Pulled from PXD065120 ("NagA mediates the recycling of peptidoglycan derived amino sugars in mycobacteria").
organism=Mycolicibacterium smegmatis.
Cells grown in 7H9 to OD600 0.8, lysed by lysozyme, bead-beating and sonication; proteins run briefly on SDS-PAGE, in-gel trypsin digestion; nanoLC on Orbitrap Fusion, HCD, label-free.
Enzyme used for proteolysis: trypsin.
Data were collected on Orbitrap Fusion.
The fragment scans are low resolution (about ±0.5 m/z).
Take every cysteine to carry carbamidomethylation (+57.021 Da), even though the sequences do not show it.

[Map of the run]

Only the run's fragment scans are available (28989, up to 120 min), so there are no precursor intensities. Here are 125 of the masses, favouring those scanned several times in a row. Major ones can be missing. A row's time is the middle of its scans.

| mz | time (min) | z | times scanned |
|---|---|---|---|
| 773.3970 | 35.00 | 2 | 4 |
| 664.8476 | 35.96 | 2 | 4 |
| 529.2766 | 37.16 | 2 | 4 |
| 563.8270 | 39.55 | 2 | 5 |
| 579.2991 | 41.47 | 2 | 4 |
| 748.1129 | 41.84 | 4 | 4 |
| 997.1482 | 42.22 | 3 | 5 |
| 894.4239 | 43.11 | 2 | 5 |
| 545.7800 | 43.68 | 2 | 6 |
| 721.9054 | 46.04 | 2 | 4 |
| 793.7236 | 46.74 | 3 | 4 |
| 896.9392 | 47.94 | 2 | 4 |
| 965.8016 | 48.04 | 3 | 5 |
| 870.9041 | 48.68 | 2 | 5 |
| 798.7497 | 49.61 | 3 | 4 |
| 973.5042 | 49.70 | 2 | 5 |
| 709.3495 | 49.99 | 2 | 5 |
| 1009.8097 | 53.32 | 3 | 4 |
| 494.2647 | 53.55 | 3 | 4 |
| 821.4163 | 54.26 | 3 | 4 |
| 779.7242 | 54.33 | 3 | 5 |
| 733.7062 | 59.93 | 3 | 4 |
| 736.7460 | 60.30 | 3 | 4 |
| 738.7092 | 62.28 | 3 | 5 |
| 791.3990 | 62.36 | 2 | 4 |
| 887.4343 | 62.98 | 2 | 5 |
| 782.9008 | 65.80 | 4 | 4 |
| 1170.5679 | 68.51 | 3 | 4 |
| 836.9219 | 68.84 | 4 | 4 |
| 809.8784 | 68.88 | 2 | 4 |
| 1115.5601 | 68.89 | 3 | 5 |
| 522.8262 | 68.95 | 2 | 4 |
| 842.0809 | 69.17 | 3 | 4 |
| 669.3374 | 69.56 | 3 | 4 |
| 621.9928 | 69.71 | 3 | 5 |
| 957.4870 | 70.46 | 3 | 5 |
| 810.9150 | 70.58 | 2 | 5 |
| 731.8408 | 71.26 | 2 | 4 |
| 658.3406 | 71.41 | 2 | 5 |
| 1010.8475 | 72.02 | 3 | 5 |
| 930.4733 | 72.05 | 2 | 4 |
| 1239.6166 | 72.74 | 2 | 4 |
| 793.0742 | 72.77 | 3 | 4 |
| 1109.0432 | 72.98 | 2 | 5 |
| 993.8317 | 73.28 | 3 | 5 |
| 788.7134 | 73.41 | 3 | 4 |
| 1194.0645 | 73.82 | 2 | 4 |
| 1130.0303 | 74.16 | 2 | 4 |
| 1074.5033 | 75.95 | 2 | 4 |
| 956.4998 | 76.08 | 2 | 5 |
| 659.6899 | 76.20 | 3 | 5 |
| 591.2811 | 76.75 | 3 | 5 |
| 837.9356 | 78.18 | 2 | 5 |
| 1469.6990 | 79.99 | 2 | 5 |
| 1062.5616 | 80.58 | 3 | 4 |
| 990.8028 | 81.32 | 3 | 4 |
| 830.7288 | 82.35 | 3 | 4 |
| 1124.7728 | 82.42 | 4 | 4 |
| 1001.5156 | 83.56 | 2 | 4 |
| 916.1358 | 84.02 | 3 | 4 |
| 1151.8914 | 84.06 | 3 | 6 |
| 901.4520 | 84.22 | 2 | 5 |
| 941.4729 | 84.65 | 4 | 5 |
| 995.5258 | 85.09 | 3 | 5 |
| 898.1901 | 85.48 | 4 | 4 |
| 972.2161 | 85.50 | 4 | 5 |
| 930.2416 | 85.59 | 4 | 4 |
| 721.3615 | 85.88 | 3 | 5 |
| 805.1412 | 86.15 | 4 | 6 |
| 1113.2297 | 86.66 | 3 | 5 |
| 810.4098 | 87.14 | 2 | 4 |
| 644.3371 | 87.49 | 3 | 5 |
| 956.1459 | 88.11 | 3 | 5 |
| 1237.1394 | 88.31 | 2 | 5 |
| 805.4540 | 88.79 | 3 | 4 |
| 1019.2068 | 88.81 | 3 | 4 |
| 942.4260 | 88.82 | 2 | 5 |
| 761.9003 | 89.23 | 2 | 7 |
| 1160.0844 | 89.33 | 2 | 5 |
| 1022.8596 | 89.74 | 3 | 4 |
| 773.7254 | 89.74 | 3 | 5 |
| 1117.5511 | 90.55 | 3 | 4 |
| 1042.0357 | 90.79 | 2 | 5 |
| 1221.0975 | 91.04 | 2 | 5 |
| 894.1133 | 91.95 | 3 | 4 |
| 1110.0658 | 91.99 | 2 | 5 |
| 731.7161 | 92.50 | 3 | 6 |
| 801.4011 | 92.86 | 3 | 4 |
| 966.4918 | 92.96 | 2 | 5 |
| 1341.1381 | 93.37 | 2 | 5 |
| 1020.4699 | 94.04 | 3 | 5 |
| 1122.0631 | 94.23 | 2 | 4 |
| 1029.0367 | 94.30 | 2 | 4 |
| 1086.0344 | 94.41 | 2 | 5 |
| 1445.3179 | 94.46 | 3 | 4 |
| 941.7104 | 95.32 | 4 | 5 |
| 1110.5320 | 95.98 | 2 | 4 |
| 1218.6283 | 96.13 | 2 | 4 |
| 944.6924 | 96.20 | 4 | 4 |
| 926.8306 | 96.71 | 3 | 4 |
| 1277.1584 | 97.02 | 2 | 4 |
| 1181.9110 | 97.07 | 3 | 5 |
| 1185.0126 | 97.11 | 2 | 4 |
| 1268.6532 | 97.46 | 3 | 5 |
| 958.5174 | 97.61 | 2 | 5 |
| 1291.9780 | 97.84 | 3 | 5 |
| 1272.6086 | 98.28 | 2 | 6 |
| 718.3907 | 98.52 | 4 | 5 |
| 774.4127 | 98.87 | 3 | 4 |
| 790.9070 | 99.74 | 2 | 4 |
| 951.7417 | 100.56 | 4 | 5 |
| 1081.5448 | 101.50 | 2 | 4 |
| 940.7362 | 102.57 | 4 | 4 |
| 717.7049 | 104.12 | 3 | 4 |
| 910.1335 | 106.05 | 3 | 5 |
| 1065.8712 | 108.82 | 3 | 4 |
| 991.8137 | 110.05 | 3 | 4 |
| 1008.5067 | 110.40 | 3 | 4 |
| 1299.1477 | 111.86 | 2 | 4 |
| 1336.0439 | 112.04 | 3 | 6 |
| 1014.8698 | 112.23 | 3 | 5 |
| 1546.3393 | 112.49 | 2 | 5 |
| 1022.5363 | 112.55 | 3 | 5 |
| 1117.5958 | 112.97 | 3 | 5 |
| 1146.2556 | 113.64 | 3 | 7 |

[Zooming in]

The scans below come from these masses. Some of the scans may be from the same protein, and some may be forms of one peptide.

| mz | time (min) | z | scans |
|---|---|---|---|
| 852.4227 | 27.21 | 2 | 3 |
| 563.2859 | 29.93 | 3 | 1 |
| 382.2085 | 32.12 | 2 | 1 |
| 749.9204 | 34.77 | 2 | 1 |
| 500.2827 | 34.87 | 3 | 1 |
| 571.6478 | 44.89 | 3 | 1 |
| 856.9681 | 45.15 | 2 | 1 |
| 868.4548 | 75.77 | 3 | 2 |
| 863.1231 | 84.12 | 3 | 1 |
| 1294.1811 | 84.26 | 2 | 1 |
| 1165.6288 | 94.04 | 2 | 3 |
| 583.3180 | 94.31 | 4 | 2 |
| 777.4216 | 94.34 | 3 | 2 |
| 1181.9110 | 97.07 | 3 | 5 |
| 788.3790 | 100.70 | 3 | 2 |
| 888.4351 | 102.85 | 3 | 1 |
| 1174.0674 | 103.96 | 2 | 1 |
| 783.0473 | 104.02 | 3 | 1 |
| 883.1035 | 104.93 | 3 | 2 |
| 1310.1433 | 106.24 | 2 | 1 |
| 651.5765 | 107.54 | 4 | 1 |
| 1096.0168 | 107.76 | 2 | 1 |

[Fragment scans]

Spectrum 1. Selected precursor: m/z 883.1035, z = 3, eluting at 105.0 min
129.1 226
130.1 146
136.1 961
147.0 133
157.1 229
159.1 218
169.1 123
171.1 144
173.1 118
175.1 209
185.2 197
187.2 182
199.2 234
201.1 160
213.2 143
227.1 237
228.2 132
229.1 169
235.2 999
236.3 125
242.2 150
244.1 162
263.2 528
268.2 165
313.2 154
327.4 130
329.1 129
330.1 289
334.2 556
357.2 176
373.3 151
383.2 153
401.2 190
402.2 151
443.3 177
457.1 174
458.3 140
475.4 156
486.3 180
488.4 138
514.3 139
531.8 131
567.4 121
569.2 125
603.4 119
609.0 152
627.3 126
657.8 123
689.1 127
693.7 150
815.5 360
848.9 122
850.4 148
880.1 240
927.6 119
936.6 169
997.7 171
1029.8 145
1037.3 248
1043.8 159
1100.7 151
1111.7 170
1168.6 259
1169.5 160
Proposed peptide: YVALTDILGAEDAFGDMDFKVAGTK
Est. probability: 0.99
Fragment matches: 129.1 y1-H2O, 136.1 immonium Y, 147.0 y1, 235.2 a2, 263.2 b2, 334.2 b3, 475.4 y5, 603.4 y6, 815.5 y15++, 880.1 y17++, 936.6 y18++, 1111.7 y10, 1168.6 y11, 1169.5 y11 M+1

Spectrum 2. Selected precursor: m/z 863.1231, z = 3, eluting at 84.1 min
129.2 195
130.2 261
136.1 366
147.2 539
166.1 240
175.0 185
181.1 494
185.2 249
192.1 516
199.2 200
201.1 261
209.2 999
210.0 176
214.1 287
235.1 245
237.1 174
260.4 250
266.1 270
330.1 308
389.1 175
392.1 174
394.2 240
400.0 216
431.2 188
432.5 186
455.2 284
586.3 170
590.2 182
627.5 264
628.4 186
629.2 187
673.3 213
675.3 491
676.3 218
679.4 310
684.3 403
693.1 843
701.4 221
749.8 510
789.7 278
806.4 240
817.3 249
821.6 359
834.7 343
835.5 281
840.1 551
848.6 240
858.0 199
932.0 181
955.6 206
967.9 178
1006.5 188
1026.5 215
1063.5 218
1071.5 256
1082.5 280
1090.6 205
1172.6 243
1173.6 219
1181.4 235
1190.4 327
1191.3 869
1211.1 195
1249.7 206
Proposed peptide: AHGSALFERGETQILGVTTLDMIK
Est. probability: 0.99
Fragment matches: 129.2 y1-H2O, 130.2 y1-NH3, 147.2 y1, 181.1 a2, 209.2 b2, 266.1 b3, 629.2 b12++, 684.3 b7, 693.1 b13++, 749.8 b14++, 806.4 b15++, 821.6 y7, 834.7 b16++, 1026.5 b10, 1082.5 y19++, 1090.6 y10, 1190.4 y22++

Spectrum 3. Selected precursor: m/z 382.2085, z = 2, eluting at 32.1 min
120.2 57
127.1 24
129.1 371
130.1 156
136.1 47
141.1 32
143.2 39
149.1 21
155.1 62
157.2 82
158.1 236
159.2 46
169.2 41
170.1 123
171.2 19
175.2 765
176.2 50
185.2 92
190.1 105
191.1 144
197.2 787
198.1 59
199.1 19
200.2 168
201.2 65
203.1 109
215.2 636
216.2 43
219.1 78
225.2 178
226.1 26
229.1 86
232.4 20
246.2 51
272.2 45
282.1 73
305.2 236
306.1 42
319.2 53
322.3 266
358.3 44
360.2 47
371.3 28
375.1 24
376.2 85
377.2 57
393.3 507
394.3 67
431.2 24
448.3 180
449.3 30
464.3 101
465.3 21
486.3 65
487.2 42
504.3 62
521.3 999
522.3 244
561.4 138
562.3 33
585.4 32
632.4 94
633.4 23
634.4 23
Proposed peptide: EIGAAFR
Est. probability: 0.99
Fragment matches: 120.2 immonium F, 157.2 y1-H2O, 158.1 y1-NH3, 175.2 y1, 215.2 a2, 225.2 b2-H2O, 272.2 a3, 282.1 b3-H2O, 305.2 y2-NH3, 322.3 y2, 371.3 b4, 376.2 y3-NH3, 393.3 y3, 394.3 y3 M+1, 464.3 y4, 465.3 y4 M+1, 504.3 y5-NH3, 521.3 y5, 522.3 y5 M+1, 561.4 a6, 634.4 y6

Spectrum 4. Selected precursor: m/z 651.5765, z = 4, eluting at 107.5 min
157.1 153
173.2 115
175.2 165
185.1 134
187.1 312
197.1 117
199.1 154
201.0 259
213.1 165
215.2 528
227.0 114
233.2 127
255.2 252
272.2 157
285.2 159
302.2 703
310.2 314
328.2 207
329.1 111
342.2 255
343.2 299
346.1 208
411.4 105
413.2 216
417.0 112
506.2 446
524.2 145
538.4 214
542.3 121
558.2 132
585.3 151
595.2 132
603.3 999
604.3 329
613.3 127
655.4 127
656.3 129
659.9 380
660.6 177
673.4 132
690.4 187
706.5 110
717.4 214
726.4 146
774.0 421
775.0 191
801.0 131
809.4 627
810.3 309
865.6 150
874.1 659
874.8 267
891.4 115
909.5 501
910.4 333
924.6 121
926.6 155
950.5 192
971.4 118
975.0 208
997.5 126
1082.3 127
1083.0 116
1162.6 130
Proposed peptide: LTILDVMAEAIDRPDEMSPYAPR
Est. probability: 0.99
Fragment matches: 157.1 y1-H2O, 175.2 y1, 187.1 a2, 197.1 b2-H2O, 215.2 b2, 255.2 y2-NH3, 272.2 y2, 302.2 y5++, 310.2 b3-H2O, 328.2 b3, 343.2 y3, 411.4 y7++, 506.2 y4, 538.4 b5-H2O, 585.3 y5-H2O, 603.3 y5, 604.3 y5 M+1, 655.4 b6, 659.9 y11++, 690.4 y6, 717.4 y12++, 774.0 y13++, 809.4 y14++, 874.1 y15++, 909.5 y16++, 950.5 y8, 975.0 y17++, 1082.3 y19++, 1162.6 y10

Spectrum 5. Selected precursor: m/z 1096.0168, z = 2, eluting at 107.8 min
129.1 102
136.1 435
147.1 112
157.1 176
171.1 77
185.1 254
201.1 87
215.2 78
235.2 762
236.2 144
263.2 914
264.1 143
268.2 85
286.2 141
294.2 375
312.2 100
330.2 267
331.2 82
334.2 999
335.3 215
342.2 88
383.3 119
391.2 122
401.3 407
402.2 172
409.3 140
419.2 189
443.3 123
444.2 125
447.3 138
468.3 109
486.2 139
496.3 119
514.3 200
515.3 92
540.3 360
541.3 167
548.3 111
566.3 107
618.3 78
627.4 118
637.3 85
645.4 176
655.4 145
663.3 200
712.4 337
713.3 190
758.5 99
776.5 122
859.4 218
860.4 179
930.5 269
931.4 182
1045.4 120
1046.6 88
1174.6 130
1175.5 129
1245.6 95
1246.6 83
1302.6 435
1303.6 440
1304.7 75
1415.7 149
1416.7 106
Against scan 1, the neutral mass is about 456.27 Da lighter. Shared peaks include scan 1's b2, b3 and y1. Shifted by that mass: that scan's y10 to 655.4 (y5 here), y11 to 712.4 (y6 here).
Proposed peptide: YVALTDILGAEDAFGDMDFK
Est. probability: 0.99
Fragment matches: 129.1 y1-H2O, 147.1 y1, 235.2 a2, 263.2 b2, 294.2 y2, 334.2 b3, 391.2 y3-H2O, 409.3 y3, 419.2 a4, 447.3 b4, 540.3 y4, 541.3 y4 M+1, 548.3 b5, 637.3 y5-H2O, 645.4 b6-H2O, 655.4 y5, 663.3 b6, 712.4 y6, 713.3 y6 M+1, 758.5 b7-H2O, 776.5 b7, 859.4 y7, 930.5 y8, 931.4 y8 M+1, 1045.4 y9, 1046.6 y9 M+1, 1174.6 y10, 1245.6 y11, 1246.6 y11 M+1, 1302.6 y12, 1303.6 y12 M+1, 1415.7 y13, 1416.7 y13 M+1

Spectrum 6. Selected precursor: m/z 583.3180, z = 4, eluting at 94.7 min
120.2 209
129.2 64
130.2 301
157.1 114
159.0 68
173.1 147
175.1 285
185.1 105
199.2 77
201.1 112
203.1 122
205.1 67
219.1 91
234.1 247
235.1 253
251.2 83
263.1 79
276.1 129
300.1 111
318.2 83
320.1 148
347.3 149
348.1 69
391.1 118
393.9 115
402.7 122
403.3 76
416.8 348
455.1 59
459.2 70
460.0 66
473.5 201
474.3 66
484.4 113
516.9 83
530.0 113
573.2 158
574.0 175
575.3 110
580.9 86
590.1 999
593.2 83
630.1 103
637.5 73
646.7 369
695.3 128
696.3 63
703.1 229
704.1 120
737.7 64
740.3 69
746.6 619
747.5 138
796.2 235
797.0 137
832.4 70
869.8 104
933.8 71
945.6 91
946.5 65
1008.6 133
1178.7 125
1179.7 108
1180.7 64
Proposed peptide: TTDFGAFVSLLPGRDGLVHISK
Est. probability: 0.99
Fragment matches: 120.2 immonium F, 129.2 y1-H2O, 130.2 y1-NH3, 175.1 a2, 185.1 b2-H2O, 203.1 b2, 234.1 y2, 300.1 b3-H2O, 318.2 b3, 347.3 y3, 393.9 y11+++, 484.4 y4, 575.3 b6-H2O, 580.9 y11-H2O++, 590.1 y11++, 593.2 b6, 637.5 y12-H2O++, 646.7 y12++, 703.1 y13++, 740.3 b7, 746.6 y14++, 796.2 y15++, 869.8 y16++, 933.8 y18++, 1178.7 y11, 1179.7 y11 M+1

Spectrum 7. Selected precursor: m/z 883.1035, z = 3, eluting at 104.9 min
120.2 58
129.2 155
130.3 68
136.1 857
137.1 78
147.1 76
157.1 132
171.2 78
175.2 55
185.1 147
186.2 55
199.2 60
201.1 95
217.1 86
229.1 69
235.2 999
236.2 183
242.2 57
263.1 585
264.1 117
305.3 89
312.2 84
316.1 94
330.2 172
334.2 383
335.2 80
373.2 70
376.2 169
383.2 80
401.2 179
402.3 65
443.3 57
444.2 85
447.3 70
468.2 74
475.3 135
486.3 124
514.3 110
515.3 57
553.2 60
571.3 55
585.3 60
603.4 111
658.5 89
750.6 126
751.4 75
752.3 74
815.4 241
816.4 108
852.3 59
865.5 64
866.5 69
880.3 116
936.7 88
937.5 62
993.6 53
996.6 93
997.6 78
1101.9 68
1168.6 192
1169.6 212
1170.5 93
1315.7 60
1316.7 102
Same precursor as scan 1 and at about the same time. Shared peaks include scan 1's b2, b3, y1, y5, y6, y11, y17++ and y18++.
Proposed peptide: YVALTDILGAEDAFGDMDFKVAGTK
Est. probability: 0.99
Fragment matches: 120.2 immonium F, 129.2 y1-H2O, 136.1 immonium Y, 147.1 y1, 235.2 a2, 263.1 b2, 305.3 y3, 316.1 b3-H2O, 334.2 b3, 376.2 y4, 447.3 b4, 475.3 y5, 603.4 y6, 658.5 y12++, 750.6 y7, 865.5 y8, 880.3 y17++, 936.7 y18++, 996.6 y9, 1168.6 y11, 1315.7 y12

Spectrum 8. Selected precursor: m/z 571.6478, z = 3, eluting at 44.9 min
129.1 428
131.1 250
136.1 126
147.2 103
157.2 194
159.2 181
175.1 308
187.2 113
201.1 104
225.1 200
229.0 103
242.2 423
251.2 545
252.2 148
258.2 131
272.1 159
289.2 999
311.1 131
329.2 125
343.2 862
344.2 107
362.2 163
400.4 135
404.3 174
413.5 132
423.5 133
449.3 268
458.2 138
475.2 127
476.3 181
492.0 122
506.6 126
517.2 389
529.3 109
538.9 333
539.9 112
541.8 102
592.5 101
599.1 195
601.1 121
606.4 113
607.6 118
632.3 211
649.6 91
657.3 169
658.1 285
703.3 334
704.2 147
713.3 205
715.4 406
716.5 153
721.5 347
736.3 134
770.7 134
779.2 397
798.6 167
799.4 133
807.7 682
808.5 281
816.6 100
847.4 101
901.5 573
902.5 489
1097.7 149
Proposed peptide: VGDKLRVEIADIDNR
Est. probability: 0.99
Fragment matches: 129.1 a2, 157.2 b2 or y1-H2O, 175.1 y1, 272.1 b3, 289.2 y2, 404.3 y3, 449.3 b8++, 517.2 y4, 538.9 y14+++, 599.1 b11++, 601.1 y10++, 632.3 y5, 657.3 y11++, 703.3 y6, 704.2 y6 M+1, 721.5 y12++, 779.2 y13++, 807.7 y14++, 816.6 y7

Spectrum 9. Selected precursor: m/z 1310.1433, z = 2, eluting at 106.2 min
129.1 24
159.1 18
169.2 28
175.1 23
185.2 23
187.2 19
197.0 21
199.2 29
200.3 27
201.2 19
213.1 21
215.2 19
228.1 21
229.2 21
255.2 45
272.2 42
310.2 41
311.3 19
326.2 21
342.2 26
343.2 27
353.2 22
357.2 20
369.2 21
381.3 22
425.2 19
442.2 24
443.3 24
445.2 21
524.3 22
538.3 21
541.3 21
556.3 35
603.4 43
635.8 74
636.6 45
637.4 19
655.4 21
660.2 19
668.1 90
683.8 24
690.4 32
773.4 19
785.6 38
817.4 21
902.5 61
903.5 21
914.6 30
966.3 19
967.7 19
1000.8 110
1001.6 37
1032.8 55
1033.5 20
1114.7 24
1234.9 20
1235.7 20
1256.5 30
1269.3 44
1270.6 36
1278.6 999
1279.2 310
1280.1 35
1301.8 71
Relative to scan 4, the neutral mass is about 16.00 Da heavier. Shared peaks include scan 4's b6, y1, y2, y3, y5 and y6. Shifted by that mass, divided by the ion's charge: scan 4's y11++ to 668.1, y14++ to 817.4.
Proposed peptide: LTILDVMAEAIDRPDEM[Oxidation]SPYAPR
Est. probability: 0.80
Close rivals: LTILDVM[Oxidation]AEAIDRPDEMSPYAPR, 0.20
Fragment matches for the leading candidate: 175.1 y1, 187.2 a2, 197.0 b2-H2O, 255.2 y2-NH3, 272.2 y2, 310.2 b3-H2O, 326.2 y3-NH3, 343.2 y3, 538.3 b5-H2O, 556.3 b5, 603.4 y5, 655.4 b6, 668.1 y11++, 690.4 y6, 817.4 y14++, 1000.8 b18-NH3++

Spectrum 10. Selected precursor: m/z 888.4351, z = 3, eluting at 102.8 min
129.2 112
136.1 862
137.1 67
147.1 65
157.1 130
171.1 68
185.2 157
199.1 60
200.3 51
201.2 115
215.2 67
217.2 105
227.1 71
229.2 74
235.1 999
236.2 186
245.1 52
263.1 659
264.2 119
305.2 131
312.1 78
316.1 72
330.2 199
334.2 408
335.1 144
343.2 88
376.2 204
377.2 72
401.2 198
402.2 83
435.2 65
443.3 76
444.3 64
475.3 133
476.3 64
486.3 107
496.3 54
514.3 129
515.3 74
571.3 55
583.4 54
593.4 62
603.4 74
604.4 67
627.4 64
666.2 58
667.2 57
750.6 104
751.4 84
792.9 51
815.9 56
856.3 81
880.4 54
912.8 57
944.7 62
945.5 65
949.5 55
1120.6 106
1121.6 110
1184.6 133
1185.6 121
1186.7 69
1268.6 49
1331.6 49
Compared with scan 1, this peptide measures about 15.99 Da heavier. Shared peaks include scan 1's b2, b3, y1, y5 and y6. Moved by the same mass, divided by the ion's charge: scan 1's y11 to 1184.6, y18++ to 944.7.
Proposed peptide: YVALTDILGAEDAFGDM[Oxidation]DFKVAGTK
Est. probability: 0.90
Fragment matches: 129.2 y1-H2O, 136.1 immonium Y, 147.1 y1, 235.1 a2, 245.1 b2-H2O, 263.1 b2, 305.2 y3, 316.1 b3-H2O, 334.2 b3, 376.2 y4, 377.2 y4 M+1, 475.3 y5, 603.4 y6, 750.6 y7, 944.7 y18++, 1184.6 y11, 1185.6 y11 M+1, 1331.6 y12

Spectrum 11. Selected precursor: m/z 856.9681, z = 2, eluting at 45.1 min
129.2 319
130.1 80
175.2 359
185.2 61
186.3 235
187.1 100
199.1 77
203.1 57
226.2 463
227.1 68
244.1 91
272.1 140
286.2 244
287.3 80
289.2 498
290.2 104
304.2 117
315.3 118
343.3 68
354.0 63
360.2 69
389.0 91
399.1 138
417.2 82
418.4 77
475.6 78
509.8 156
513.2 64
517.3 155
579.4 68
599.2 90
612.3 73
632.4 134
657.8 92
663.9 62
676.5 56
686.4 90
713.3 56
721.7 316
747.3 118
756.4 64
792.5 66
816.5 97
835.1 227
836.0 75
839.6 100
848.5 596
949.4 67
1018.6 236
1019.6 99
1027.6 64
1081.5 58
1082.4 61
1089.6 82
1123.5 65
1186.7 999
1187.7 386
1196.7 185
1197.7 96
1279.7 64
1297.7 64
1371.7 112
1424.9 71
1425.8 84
Same neutral mass as scan 8, at another charge and at about the same time. Shared peaks include scan 8's b3, y1, y2, y4, y5, y7 and y12++.
Proposed peptide: VGDKLRVEIADIDNR
Est. probability: 0.99
Fragment matches: 129.2 a2, 175.2 y1, 244.1 a3, 272.1 b3, 289.2 y2, 513.2 b5, 517.3 y4, 632.4 y5, 686.4 y6-NH3, 721.7 y12++, 816.5 y7, 1027.6 y9-NH3, 1081.5 b10, 1196.7 b11, 1197.7 b11 M+1

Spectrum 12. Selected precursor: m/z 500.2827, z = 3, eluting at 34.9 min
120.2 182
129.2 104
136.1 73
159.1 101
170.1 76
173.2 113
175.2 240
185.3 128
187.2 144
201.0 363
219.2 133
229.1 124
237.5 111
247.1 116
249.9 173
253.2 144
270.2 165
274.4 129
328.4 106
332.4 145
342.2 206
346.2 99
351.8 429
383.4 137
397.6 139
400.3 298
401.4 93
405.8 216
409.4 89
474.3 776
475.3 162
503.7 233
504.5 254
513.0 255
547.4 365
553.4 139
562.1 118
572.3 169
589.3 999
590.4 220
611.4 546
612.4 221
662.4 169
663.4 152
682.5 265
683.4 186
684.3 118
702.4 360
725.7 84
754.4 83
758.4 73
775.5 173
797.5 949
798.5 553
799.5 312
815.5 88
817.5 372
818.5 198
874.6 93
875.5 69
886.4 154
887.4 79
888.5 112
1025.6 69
Proposed peptide: LRVEIADIDNRGK
Est. probability: 0.99
Fragment matches: 129.2 y1-H2O, 185.3 b3++, 249.9 b4++, 253.2 b2-NH3, 270.2 b2, 342.2 b6++ or y3-H2O, 351.8 y6++, 409.4 y7++, 474.3 y4, 475.3 y4 M+1, 504.5 b9-H2O++, 572.3 y5-NH3, 589.3 y5, 590.4 y5 M+1, 611.4 b5, 612.4 b5 M+1, 682.5 b6, 702.4 y6, 797.5 b7, 798.5 b7 M+1, 817.5 y7, 818.5 y7 M+1, 888.5 y8, 1025.6 b9

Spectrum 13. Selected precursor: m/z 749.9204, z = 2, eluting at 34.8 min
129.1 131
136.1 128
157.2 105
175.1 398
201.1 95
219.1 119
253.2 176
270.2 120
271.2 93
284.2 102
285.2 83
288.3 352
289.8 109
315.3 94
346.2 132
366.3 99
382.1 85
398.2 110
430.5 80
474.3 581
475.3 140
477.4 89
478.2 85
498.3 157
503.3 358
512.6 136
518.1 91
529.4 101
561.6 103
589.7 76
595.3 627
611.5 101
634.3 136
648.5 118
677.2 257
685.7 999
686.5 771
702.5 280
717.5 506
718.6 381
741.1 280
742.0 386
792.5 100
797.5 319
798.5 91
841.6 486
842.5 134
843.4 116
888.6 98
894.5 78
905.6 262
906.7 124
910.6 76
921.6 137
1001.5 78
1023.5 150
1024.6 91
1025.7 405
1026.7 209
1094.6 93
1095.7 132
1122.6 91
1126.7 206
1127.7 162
The same neutral mass as scan 12, in a different charge state and at about the same time. Shared peaks include scan 12's b2, b5, b7, b9, y4, y6 and y8.
Proposed peptide: LRVEIADIDNRGK
Est. probability: 0.99
Fragment matches: 129.1 y1-H2O, 253.2 b2-NH3, 270.2 b2, 474.3 y4, 475.3 y4 M+1, 498.3 b4, 611.5 b5, 702.5 y6, 741.1 precursor-H2O++, 797.5 b7, 798.5 b7 M+1, 888.6 y8, 910.6 b8, 1001.5 y9, 1025.7 b9, 1026.7 b9 M+1, 1122.6 b10-NH3

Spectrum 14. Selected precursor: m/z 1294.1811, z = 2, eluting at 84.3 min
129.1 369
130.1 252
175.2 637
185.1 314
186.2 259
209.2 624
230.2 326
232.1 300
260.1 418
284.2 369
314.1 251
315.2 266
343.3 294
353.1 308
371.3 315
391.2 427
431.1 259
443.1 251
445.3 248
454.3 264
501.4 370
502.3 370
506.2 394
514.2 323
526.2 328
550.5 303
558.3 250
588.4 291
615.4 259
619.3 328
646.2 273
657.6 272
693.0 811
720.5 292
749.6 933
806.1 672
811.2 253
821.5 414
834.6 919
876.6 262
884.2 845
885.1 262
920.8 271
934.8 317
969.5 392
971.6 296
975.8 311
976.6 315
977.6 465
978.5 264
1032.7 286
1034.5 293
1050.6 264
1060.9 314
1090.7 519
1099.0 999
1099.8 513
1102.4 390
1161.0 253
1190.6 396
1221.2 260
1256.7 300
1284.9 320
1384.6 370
The same neutral mass as scan 2, in a different charge state and at about the same time. The peaks in common include that scan's b2, b13++, b15++, b16++, y7 and y10.
Proposed peptide: AHGSALFERGETQILGVTTLDMIK
Est. probability: 0.99
Fragment matches: 129.1 y1-H2O, 209.2 b2, 260.1 y2, 353.1 b4, 391.2 y3, 506.2 y4, 619.3 y5, 657.6 y12-H2O++, 693.0 b13++, 720.5 y6, 806.1 b15++, 821.5 y7, 834.6 b16++, 884.2 b17++, 969.5 b9, 977.6 y9, 978.5 y9 M+1, 1090.7 y10, 1221.2 b23++, 1256.7 b12, 1284.9 precursor-H2O++, 1384.6 b13

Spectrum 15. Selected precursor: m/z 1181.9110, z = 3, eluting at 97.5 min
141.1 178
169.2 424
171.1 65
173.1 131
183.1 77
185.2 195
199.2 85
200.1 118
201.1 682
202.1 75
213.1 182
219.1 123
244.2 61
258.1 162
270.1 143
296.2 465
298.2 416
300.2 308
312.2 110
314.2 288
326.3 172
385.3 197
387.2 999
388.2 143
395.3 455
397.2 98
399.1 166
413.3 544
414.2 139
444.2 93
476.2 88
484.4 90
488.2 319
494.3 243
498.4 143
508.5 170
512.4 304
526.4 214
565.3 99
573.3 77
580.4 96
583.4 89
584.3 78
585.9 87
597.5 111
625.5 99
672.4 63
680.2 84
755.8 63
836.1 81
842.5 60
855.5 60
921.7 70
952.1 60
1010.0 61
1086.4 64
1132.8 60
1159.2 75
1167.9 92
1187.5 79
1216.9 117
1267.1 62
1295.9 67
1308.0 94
Proposed peptide: ISLVLVAEESAESAESAGDKGAEKAEGAAADVTPAEA
Est. probability: 0.90
Fragment matches: 173.1 a2, 183.1 b2-H2O, 201.1 b2, 219.1 y2, 296.2 b3-H2O, 314.2 b3, 385.3 a4, 387.2 y4, 388.2 y4 M+1, 395.3 b4-H2O, 413.3 b4, 414.2 b4 M+1, 488.2 y5, 498.4 a5, 508.5 b5-H2O, 526.4 b5, 597.5 a6, 625.5 b6, 1216.9 y26++, 1295.9 y28++

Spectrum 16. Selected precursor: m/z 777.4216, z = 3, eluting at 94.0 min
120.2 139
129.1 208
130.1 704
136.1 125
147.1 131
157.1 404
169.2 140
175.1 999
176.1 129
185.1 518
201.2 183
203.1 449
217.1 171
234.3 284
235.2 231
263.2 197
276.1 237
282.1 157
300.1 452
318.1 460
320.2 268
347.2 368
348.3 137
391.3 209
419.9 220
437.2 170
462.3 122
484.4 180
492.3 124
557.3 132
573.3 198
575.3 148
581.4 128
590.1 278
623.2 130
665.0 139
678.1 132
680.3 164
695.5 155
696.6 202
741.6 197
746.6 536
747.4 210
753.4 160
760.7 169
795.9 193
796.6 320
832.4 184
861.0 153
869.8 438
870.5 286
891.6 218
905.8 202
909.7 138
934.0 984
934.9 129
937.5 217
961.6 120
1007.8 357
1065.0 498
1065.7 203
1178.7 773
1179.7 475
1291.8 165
The same neutral mass as scan 6, in a different charge state. Recurring here: scan 6's y3, y4, y11, y11++, y14++, y15++, y16++ and y18++.
Proposed peptide: TTDFGAFVSLLPGRDGLVHISK
Est. probability: 0.99
Fragment matches: 120.2 immonium F, 129.1 y1-H2O, 130.1 y1-NH3, 147.1 y1, 175.1 a2, 185.1 b2-H2O, 203.1 b2, 217.1 y2-NH3, 234.3 y2, 300.1 b3-H2O, 318.1 b3, 347.2 y3, 437.2 a4, 484.4 y4, 575.3 b6-H2O, 590.1 y11++, 696.6 y6, 746.6 y14++, 753.4 y7, 795.9 y15++, 869.8 y16++, 934.0 y18++, 1065.0 y20++, 1178.7 y11, 1179.7 y11 M+1, 1291.8 y12

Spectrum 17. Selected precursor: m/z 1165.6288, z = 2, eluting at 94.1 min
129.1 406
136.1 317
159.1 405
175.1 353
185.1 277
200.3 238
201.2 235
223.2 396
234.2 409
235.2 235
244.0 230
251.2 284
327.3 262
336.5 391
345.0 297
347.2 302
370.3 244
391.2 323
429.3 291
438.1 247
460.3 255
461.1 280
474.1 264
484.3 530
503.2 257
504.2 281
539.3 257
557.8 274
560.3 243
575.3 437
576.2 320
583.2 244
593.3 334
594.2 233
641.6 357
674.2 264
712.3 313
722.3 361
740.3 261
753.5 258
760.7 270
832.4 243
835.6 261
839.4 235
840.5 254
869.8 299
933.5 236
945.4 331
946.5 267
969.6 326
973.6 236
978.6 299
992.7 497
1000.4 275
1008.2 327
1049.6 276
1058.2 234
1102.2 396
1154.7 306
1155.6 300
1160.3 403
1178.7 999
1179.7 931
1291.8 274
Same neutral mass as scan 16, at another charge and at about the same time. Shared peaks include that scan's y2, y3, y4, y7, y11, y12 and y16++.
Proposed peptide: TTDFGAFVSLLPGRDGLVHISK
Est. probability: 0.99
Fragment matches: 129.1 y1-H2O, 175.1 a2, 185.1 b2-H2O, 234.2 y2, 347.2 y3, 484.3 y4, 504.2 b5-H2O, 575.3 b6-H2O, 583.2 y5, 593.3 b6, 712.3 a7, 722.3 b7-H2O, 740.3 b7, 753.5 y7, 839.4 b8, 869.8 y16++, 933.5 y18++, 992.7 b19++, 1178.7 y11, 1179.7 y11 M+1, 1291.8 y12

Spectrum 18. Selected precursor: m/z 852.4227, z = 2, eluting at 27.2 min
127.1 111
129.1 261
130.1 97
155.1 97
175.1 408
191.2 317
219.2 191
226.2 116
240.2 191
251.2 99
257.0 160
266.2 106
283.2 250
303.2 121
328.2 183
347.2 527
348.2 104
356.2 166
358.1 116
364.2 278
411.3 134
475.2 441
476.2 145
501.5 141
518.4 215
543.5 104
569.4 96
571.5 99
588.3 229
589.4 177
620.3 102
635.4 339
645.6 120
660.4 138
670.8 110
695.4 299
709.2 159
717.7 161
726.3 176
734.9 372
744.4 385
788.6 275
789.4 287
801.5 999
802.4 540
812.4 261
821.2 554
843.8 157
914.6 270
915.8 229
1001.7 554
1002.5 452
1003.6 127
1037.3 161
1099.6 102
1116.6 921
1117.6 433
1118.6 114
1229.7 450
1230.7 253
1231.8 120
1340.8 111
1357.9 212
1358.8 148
Proposed peptide: M[Oxidation]AQQIDSLGPENTKR
Est. probability: 0.99
Fragment matches: 175.1 y1, 191.2 a2, 219.2 b2, 303.2 y2, 347.2 b3, 475.2 b4, 476.2 b4 M+1, 501.5 y9++, 518.4 y4, 588.3 b5, 744.4 y6, 801.5 y7, 802.4 y7 M+1, 914.6 y8, 1001.7 y9, 1116.6 y10, 1117.6 y10 M+1, 1229.7 y11, 1230.7 y11 M+1, 1357.9 y12, 1358.8 y12 M+1

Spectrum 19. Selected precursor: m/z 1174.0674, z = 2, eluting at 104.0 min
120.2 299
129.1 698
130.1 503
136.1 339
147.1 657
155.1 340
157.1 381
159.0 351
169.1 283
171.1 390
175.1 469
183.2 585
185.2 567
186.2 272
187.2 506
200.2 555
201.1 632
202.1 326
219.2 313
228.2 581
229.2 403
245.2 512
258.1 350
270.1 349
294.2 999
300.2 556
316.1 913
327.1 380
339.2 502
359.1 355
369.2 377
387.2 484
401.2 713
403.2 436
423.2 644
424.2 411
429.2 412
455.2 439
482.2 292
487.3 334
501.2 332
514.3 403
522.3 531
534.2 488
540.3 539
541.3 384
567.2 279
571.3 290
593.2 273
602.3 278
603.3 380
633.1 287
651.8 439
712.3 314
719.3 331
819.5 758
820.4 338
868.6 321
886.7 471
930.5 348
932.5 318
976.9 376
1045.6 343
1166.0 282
Compared with scan 5, this peptide measures about 156.10 Da heavier. Shared peaks include that scan's y1, y2, y4, y6 and y8. Shifted by that mass: that scan's b4 to 603.3 (b5 here), b6 to 819.5 (b7 here), b7 to 932.5 (b8 here).
Proposed peptide: RYVALTDILGAEDAFGDMDFK
Est. probability: 0.99
Fragment matches: 120.2 immonium F, 129.1 a1 or y1-H2O, 136.1 immonium Y, 147.1 y1, 294.2 y2, 401.2 b3-H2O, 540.3 y4, 603.3 b5, 651.8 y12++ or b12++, 712.3 y6, 819.5 b7, 820.4 b7 M+1, 930.5 y8, 932.5 b8, 1045.6 b9 or y9, 1166.0 precursor-NH3++

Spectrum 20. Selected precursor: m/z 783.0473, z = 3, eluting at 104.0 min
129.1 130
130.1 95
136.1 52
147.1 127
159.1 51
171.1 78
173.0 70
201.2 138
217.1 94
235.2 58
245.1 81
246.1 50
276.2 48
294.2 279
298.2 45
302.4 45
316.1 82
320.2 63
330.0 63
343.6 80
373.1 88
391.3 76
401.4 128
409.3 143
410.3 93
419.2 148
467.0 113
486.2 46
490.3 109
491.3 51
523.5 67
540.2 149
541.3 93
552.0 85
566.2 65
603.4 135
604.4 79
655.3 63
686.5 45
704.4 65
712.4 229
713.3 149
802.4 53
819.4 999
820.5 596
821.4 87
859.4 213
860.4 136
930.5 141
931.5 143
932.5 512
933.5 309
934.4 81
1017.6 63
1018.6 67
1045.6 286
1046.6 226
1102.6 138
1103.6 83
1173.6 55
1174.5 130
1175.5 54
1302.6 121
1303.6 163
The same neutral mass as scan 19, at another charge and at about the same time. Shared peaks include scan 19's b5, b7, b8, y1, y2, y4, y6 and y8.
Proposed peptide: RYVALTDILGAEDAFGDMDFK
Est. probability: 0.99
Fragment matches: 129.1 a1 or y1-H2O, 136.1 immonium Y, 147.1 y1, 276.2 y2-H2O, 294.2 y2, 320.2 b2, 409.3 y3, 419.2 b3, 467.0 b8++, 490.3 b4, 540.2 y4, 552.0 b10++, 603.4 b5, 655.3 y5, 686.5 b6-H2O, 704.4 b6, 712.4 y6, 802.4 b7-NH3, 819.4 b7, 820.5 b7 M+1, 859.4 y7, 860.4 y7 M+1, 930.5 y8, 932.5 b8, 933.5 b8 M+1, 1017.6 a9, 1018.6 b19-H2O++, 1045.6 b9 or y9, 1102.6 b10, 1103.6 b10 M+1, 1173.6 b11, 1174.5 y10, 1175.5 y10 M+1, 1302.6 y12

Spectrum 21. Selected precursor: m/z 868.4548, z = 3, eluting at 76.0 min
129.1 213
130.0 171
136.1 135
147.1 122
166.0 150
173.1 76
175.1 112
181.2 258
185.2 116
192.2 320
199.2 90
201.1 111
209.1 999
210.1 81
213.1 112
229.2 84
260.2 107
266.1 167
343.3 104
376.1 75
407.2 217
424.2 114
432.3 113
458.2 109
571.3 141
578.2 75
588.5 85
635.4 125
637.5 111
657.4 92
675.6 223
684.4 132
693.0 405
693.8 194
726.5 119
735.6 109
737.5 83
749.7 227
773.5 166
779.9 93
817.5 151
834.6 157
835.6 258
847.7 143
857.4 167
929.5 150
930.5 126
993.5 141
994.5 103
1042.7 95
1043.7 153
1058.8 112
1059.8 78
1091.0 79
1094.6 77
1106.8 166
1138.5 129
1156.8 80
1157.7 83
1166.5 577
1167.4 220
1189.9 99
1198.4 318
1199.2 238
Against scan 14, this peptide measures about 15.99 Da heavier. Shared peaks include scan 14's b2, b13++, b16++ and y2. Shifted by that mass: scan 14's y3 to 407.2, y5 to 635.4, y9 to 993.5, y10 to 1106.8.
Proposed peptide: AHGSALFERGETQILGVTTLDM[Oxidation]IK
Est. probability: 0.98
Fragment matches: 129.1 y1-H2O, 147.1 y1, 181.2 a2, 209.1 b2, 260.2 y2, 266.1 b3, 407.2 y3, 424.2 b5, 578.2 b11++, 635.4 y5, 684.4 b7, 693.0 b13++, 749.7 b14++, 834.6 b16++, 993.5 y9, 994.5 y9 M+1, 1091.0 y19++, 1106.8 y10, 1138.5 b11-NH3, 1198.4 y22++

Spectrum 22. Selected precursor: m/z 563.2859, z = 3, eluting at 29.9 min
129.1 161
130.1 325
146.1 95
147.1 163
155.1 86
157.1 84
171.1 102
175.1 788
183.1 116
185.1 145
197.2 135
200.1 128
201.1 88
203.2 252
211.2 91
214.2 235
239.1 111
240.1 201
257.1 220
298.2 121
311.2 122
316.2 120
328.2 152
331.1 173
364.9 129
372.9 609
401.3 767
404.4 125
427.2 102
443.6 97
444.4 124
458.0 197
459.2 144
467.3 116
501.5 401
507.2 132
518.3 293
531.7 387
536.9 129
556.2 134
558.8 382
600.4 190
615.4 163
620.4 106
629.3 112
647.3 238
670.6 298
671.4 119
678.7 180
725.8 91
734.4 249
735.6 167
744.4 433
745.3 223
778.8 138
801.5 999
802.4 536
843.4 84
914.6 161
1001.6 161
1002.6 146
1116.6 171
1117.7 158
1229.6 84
Against scan 18, this peptide measures about 15.99 Da lighter. Shared peaks include that scan's y4, y6, y7, y8, y9, y9++, y10 and y11. Moved by the same mass: scan 18's b2 to 203.2, b3 to 331.1.
Proposed peptide: MAQQIDSLGPENTKR
Est. probability: 0.99
Fragment matches: 175.1 y1, 185.1 b2-H2O, 203.2 b2, 331.1 b3, 372.9 y6++ or y10+++, 401.3 y7++, 404.4 y3, 444.4 b8++, 458.0 y8++, 501.5 y9++, 518.3 y4, 558.8 y10++, 615.4 y11++, 647.3 y5, 744.4 y6, 745.3 y6 M+1, 778.8 y14++, 801.5 y7, 802.4 y7 M+1, 914.6 y8, 1001.6 y9, 1116.6 y10, 1229.6 y11

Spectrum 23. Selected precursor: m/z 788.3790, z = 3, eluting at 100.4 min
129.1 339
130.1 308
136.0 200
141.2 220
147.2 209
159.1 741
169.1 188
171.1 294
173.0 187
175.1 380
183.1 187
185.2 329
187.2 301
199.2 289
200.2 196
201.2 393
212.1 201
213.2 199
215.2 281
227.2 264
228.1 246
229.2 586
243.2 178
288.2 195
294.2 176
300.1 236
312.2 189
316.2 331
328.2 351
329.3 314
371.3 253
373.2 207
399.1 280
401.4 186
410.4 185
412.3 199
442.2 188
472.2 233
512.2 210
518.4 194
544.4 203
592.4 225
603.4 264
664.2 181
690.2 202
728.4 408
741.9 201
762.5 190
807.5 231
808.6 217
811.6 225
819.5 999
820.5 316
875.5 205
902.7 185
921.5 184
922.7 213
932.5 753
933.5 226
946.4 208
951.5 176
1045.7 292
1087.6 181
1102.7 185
Relative to scan 19, the neutral mass is about 15.99 Da heavier. Shared peaks include scan 19's b5, b7, b8, y1 and y2. Shifted by that mass: scan 19's y6 to 728.4, y8 to 946.4.
Proposed peptide: RYVALTDILGAEDAFGDM[Oxidation]DFK
Est. probability: 0.99
Fragment matches: 129.1 a1 or y1-H2O, 136.0 immonium Y, 147.2 y1, 294.2 y2, 410.4 b7++, 603.4 b5, 728.4 y6, 819.5 b7, 820.5 b7 M+1, 875.5 y7, 932.5 b8, 933.5 b8 M+1, 946.4 y8, 1045.7 b9, 1102.7 b10

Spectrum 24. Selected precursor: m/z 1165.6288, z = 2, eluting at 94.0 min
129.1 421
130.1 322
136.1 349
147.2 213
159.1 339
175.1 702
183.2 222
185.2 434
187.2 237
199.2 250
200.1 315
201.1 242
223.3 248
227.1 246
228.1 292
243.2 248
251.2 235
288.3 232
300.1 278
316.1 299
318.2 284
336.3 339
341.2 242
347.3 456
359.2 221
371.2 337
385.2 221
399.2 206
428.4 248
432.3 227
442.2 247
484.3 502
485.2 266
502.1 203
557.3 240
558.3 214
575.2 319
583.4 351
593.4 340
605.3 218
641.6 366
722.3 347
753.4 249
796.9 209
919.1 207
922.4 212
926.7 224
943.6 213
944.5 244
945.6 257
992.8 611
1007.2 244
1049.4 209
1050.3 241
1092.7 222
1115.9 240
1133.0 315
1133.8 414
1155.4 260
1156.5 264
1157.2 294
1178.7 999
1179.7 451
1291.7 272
The same precursor as scan 17 and at about the same time. Shared peaks include that scan's b6, b19++, y3, y4, y5, y7, y11 and y12.
Proposed peptide: TTDFGAFVSLLPGRDGLVHISK
Est. probability: 0.99
Fragment matches: 129.1 y1-H2O, 147.2 y1, 175.1 a2, 300.1 b3-H2O, 318.2 b3, 347.3 y3, 484.3 y4, 575.2 b6-H2O, 583.4 y5, 593.4 b6, 722.3 b7-H2O, 753.4 y7, 992.8 b19++, 1007.2 y19++, 1092.7 b21++, 1156.5 precursor-H2O++, 1178.7 y11, 1179.7 y11 M+1, 1291.7 y12

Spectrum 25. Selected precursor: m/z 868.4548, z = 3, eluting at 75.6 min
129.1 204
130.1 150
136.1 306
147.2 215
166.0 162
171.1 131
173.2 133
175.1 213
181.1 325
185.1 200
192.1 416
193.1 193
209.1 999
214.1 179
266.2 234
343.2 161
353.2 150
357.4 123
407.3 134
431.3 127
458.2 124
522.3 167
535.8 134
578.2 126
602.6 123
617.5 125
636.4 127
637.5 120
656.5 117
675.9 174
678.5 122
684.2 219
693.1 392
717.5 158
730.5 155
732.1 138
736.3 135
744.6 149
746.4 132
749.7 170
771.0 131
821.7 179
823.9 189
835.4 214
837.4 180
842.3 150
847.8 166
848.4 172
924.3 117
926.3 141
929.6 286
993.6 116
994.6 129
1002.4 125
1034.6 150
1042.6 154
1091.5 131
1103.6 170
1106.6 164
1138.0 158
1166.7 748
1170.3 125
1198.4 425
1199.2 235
Same precursor as scan 21 and at about the same time. Recurring here: that scan's b11++, b13++, b14++, y1, y3, y9, y10 and y22++.
Proposed peptide: AHGSALFERGETQILGVTTLDM[Oxidation]IK
Est. probability: 0.99
Fragment matches: 129.1 y1-H2O, 147.2 y1, 181.1 a2, 209.1 b2, 266.2 b3, 353.2 b4, 407.3 y3, 522.3 y4, 578.2 b11++, 693.1 b13++, 736.3 y6, 749.7 b14++, 837.4 y7, 993.6 y9, 1106.6 y10, 1198.4 y22++

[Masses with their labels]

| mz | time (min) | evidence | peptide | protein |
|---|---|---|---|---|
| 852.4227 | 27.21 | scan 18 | M[Oxidation]AQQIDSLGPENTKR | pnp |
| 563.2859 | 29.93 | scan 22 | MAQQIDSLGPENTKR | pnp |
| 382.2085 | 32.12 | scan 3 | EIGAAFR | pnp |
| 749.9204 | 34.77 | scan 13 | LRVEIADIDNRGK | pnp |
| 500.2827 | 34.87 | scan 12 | LRVEIADIDNRGK | pnp |
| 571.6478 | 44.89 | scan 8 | VGDKLRVEIADIDNR | pnp |
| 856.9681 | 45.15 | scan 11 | VGDKLRVEIADIDNR | pnp |
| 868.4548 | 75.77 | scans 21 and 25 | AHGSALFERGETQILGVTTLDM[Oxidation]IK | pnp |
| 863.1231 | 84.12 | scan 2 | AHGSALFERGETQILGVTTLDMIK | pnp |
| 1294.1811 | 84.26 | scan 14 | AHGSALFERGETQILGVTTLDMIK | pnp |
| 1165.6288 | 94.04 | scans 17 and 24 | TTDFGAFVSLLPGRDGLVHISK | pnp |
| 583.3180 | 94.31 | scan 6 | TTDFGAFVSLLPGRDGLVHISK | pnp |
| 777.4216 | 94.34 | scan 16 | TTDFGAFVSLLPGRDGLVHISK | pnp |
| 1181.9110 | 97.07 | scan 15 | ISLVLVAEESAESAESAGDKGAEKAEGAAADVTPAEA | pnp |
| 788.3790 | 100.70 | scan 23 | RYVALTDILGAEDAFGDM[Oxidation]DFK | pnp |
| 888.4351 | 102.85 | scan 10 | YVALTDILGAEDAFGDM[Oxidation]DFKVAGTK | pnp |
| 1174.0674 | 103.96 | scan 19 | RYVALTDILGAEDAFGDMDFK | pnp |
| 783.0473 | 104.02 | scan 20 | RYVALTDILGAEDAFGDMDFK | pnp |
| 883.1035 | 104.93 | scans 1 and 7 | YVALTDILGAEDAFGDMDFKVAGTK | pnp |
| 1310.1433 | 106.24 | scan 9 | LTILDVMAEAIDRPDEM[Oxidation]SPYAPR (site uncertain) | pnp |
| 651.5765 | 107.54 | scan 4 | LTILDVMAEAIDRPDEMSPYAPR | pnp |
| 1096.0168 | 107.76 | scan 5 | YVALTDILGAEDAFGDMDFK | pnp |

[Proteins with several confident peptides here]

- Scans 1, 2, 3, 4, 5, 6, 7, 8, 9, 10, 11, 12, 13, 14, 15, 16, 17, 18, 19, 20, 21, 22, 23, 24 and 25: 11 peptides of Polyribonucleotide nucleotidyltransferase (pnp, A0QVQ5). These scans cover residues 324-330, 369-407, 514-539, 571-593, 673-694 and 710-763 of its 763 residues.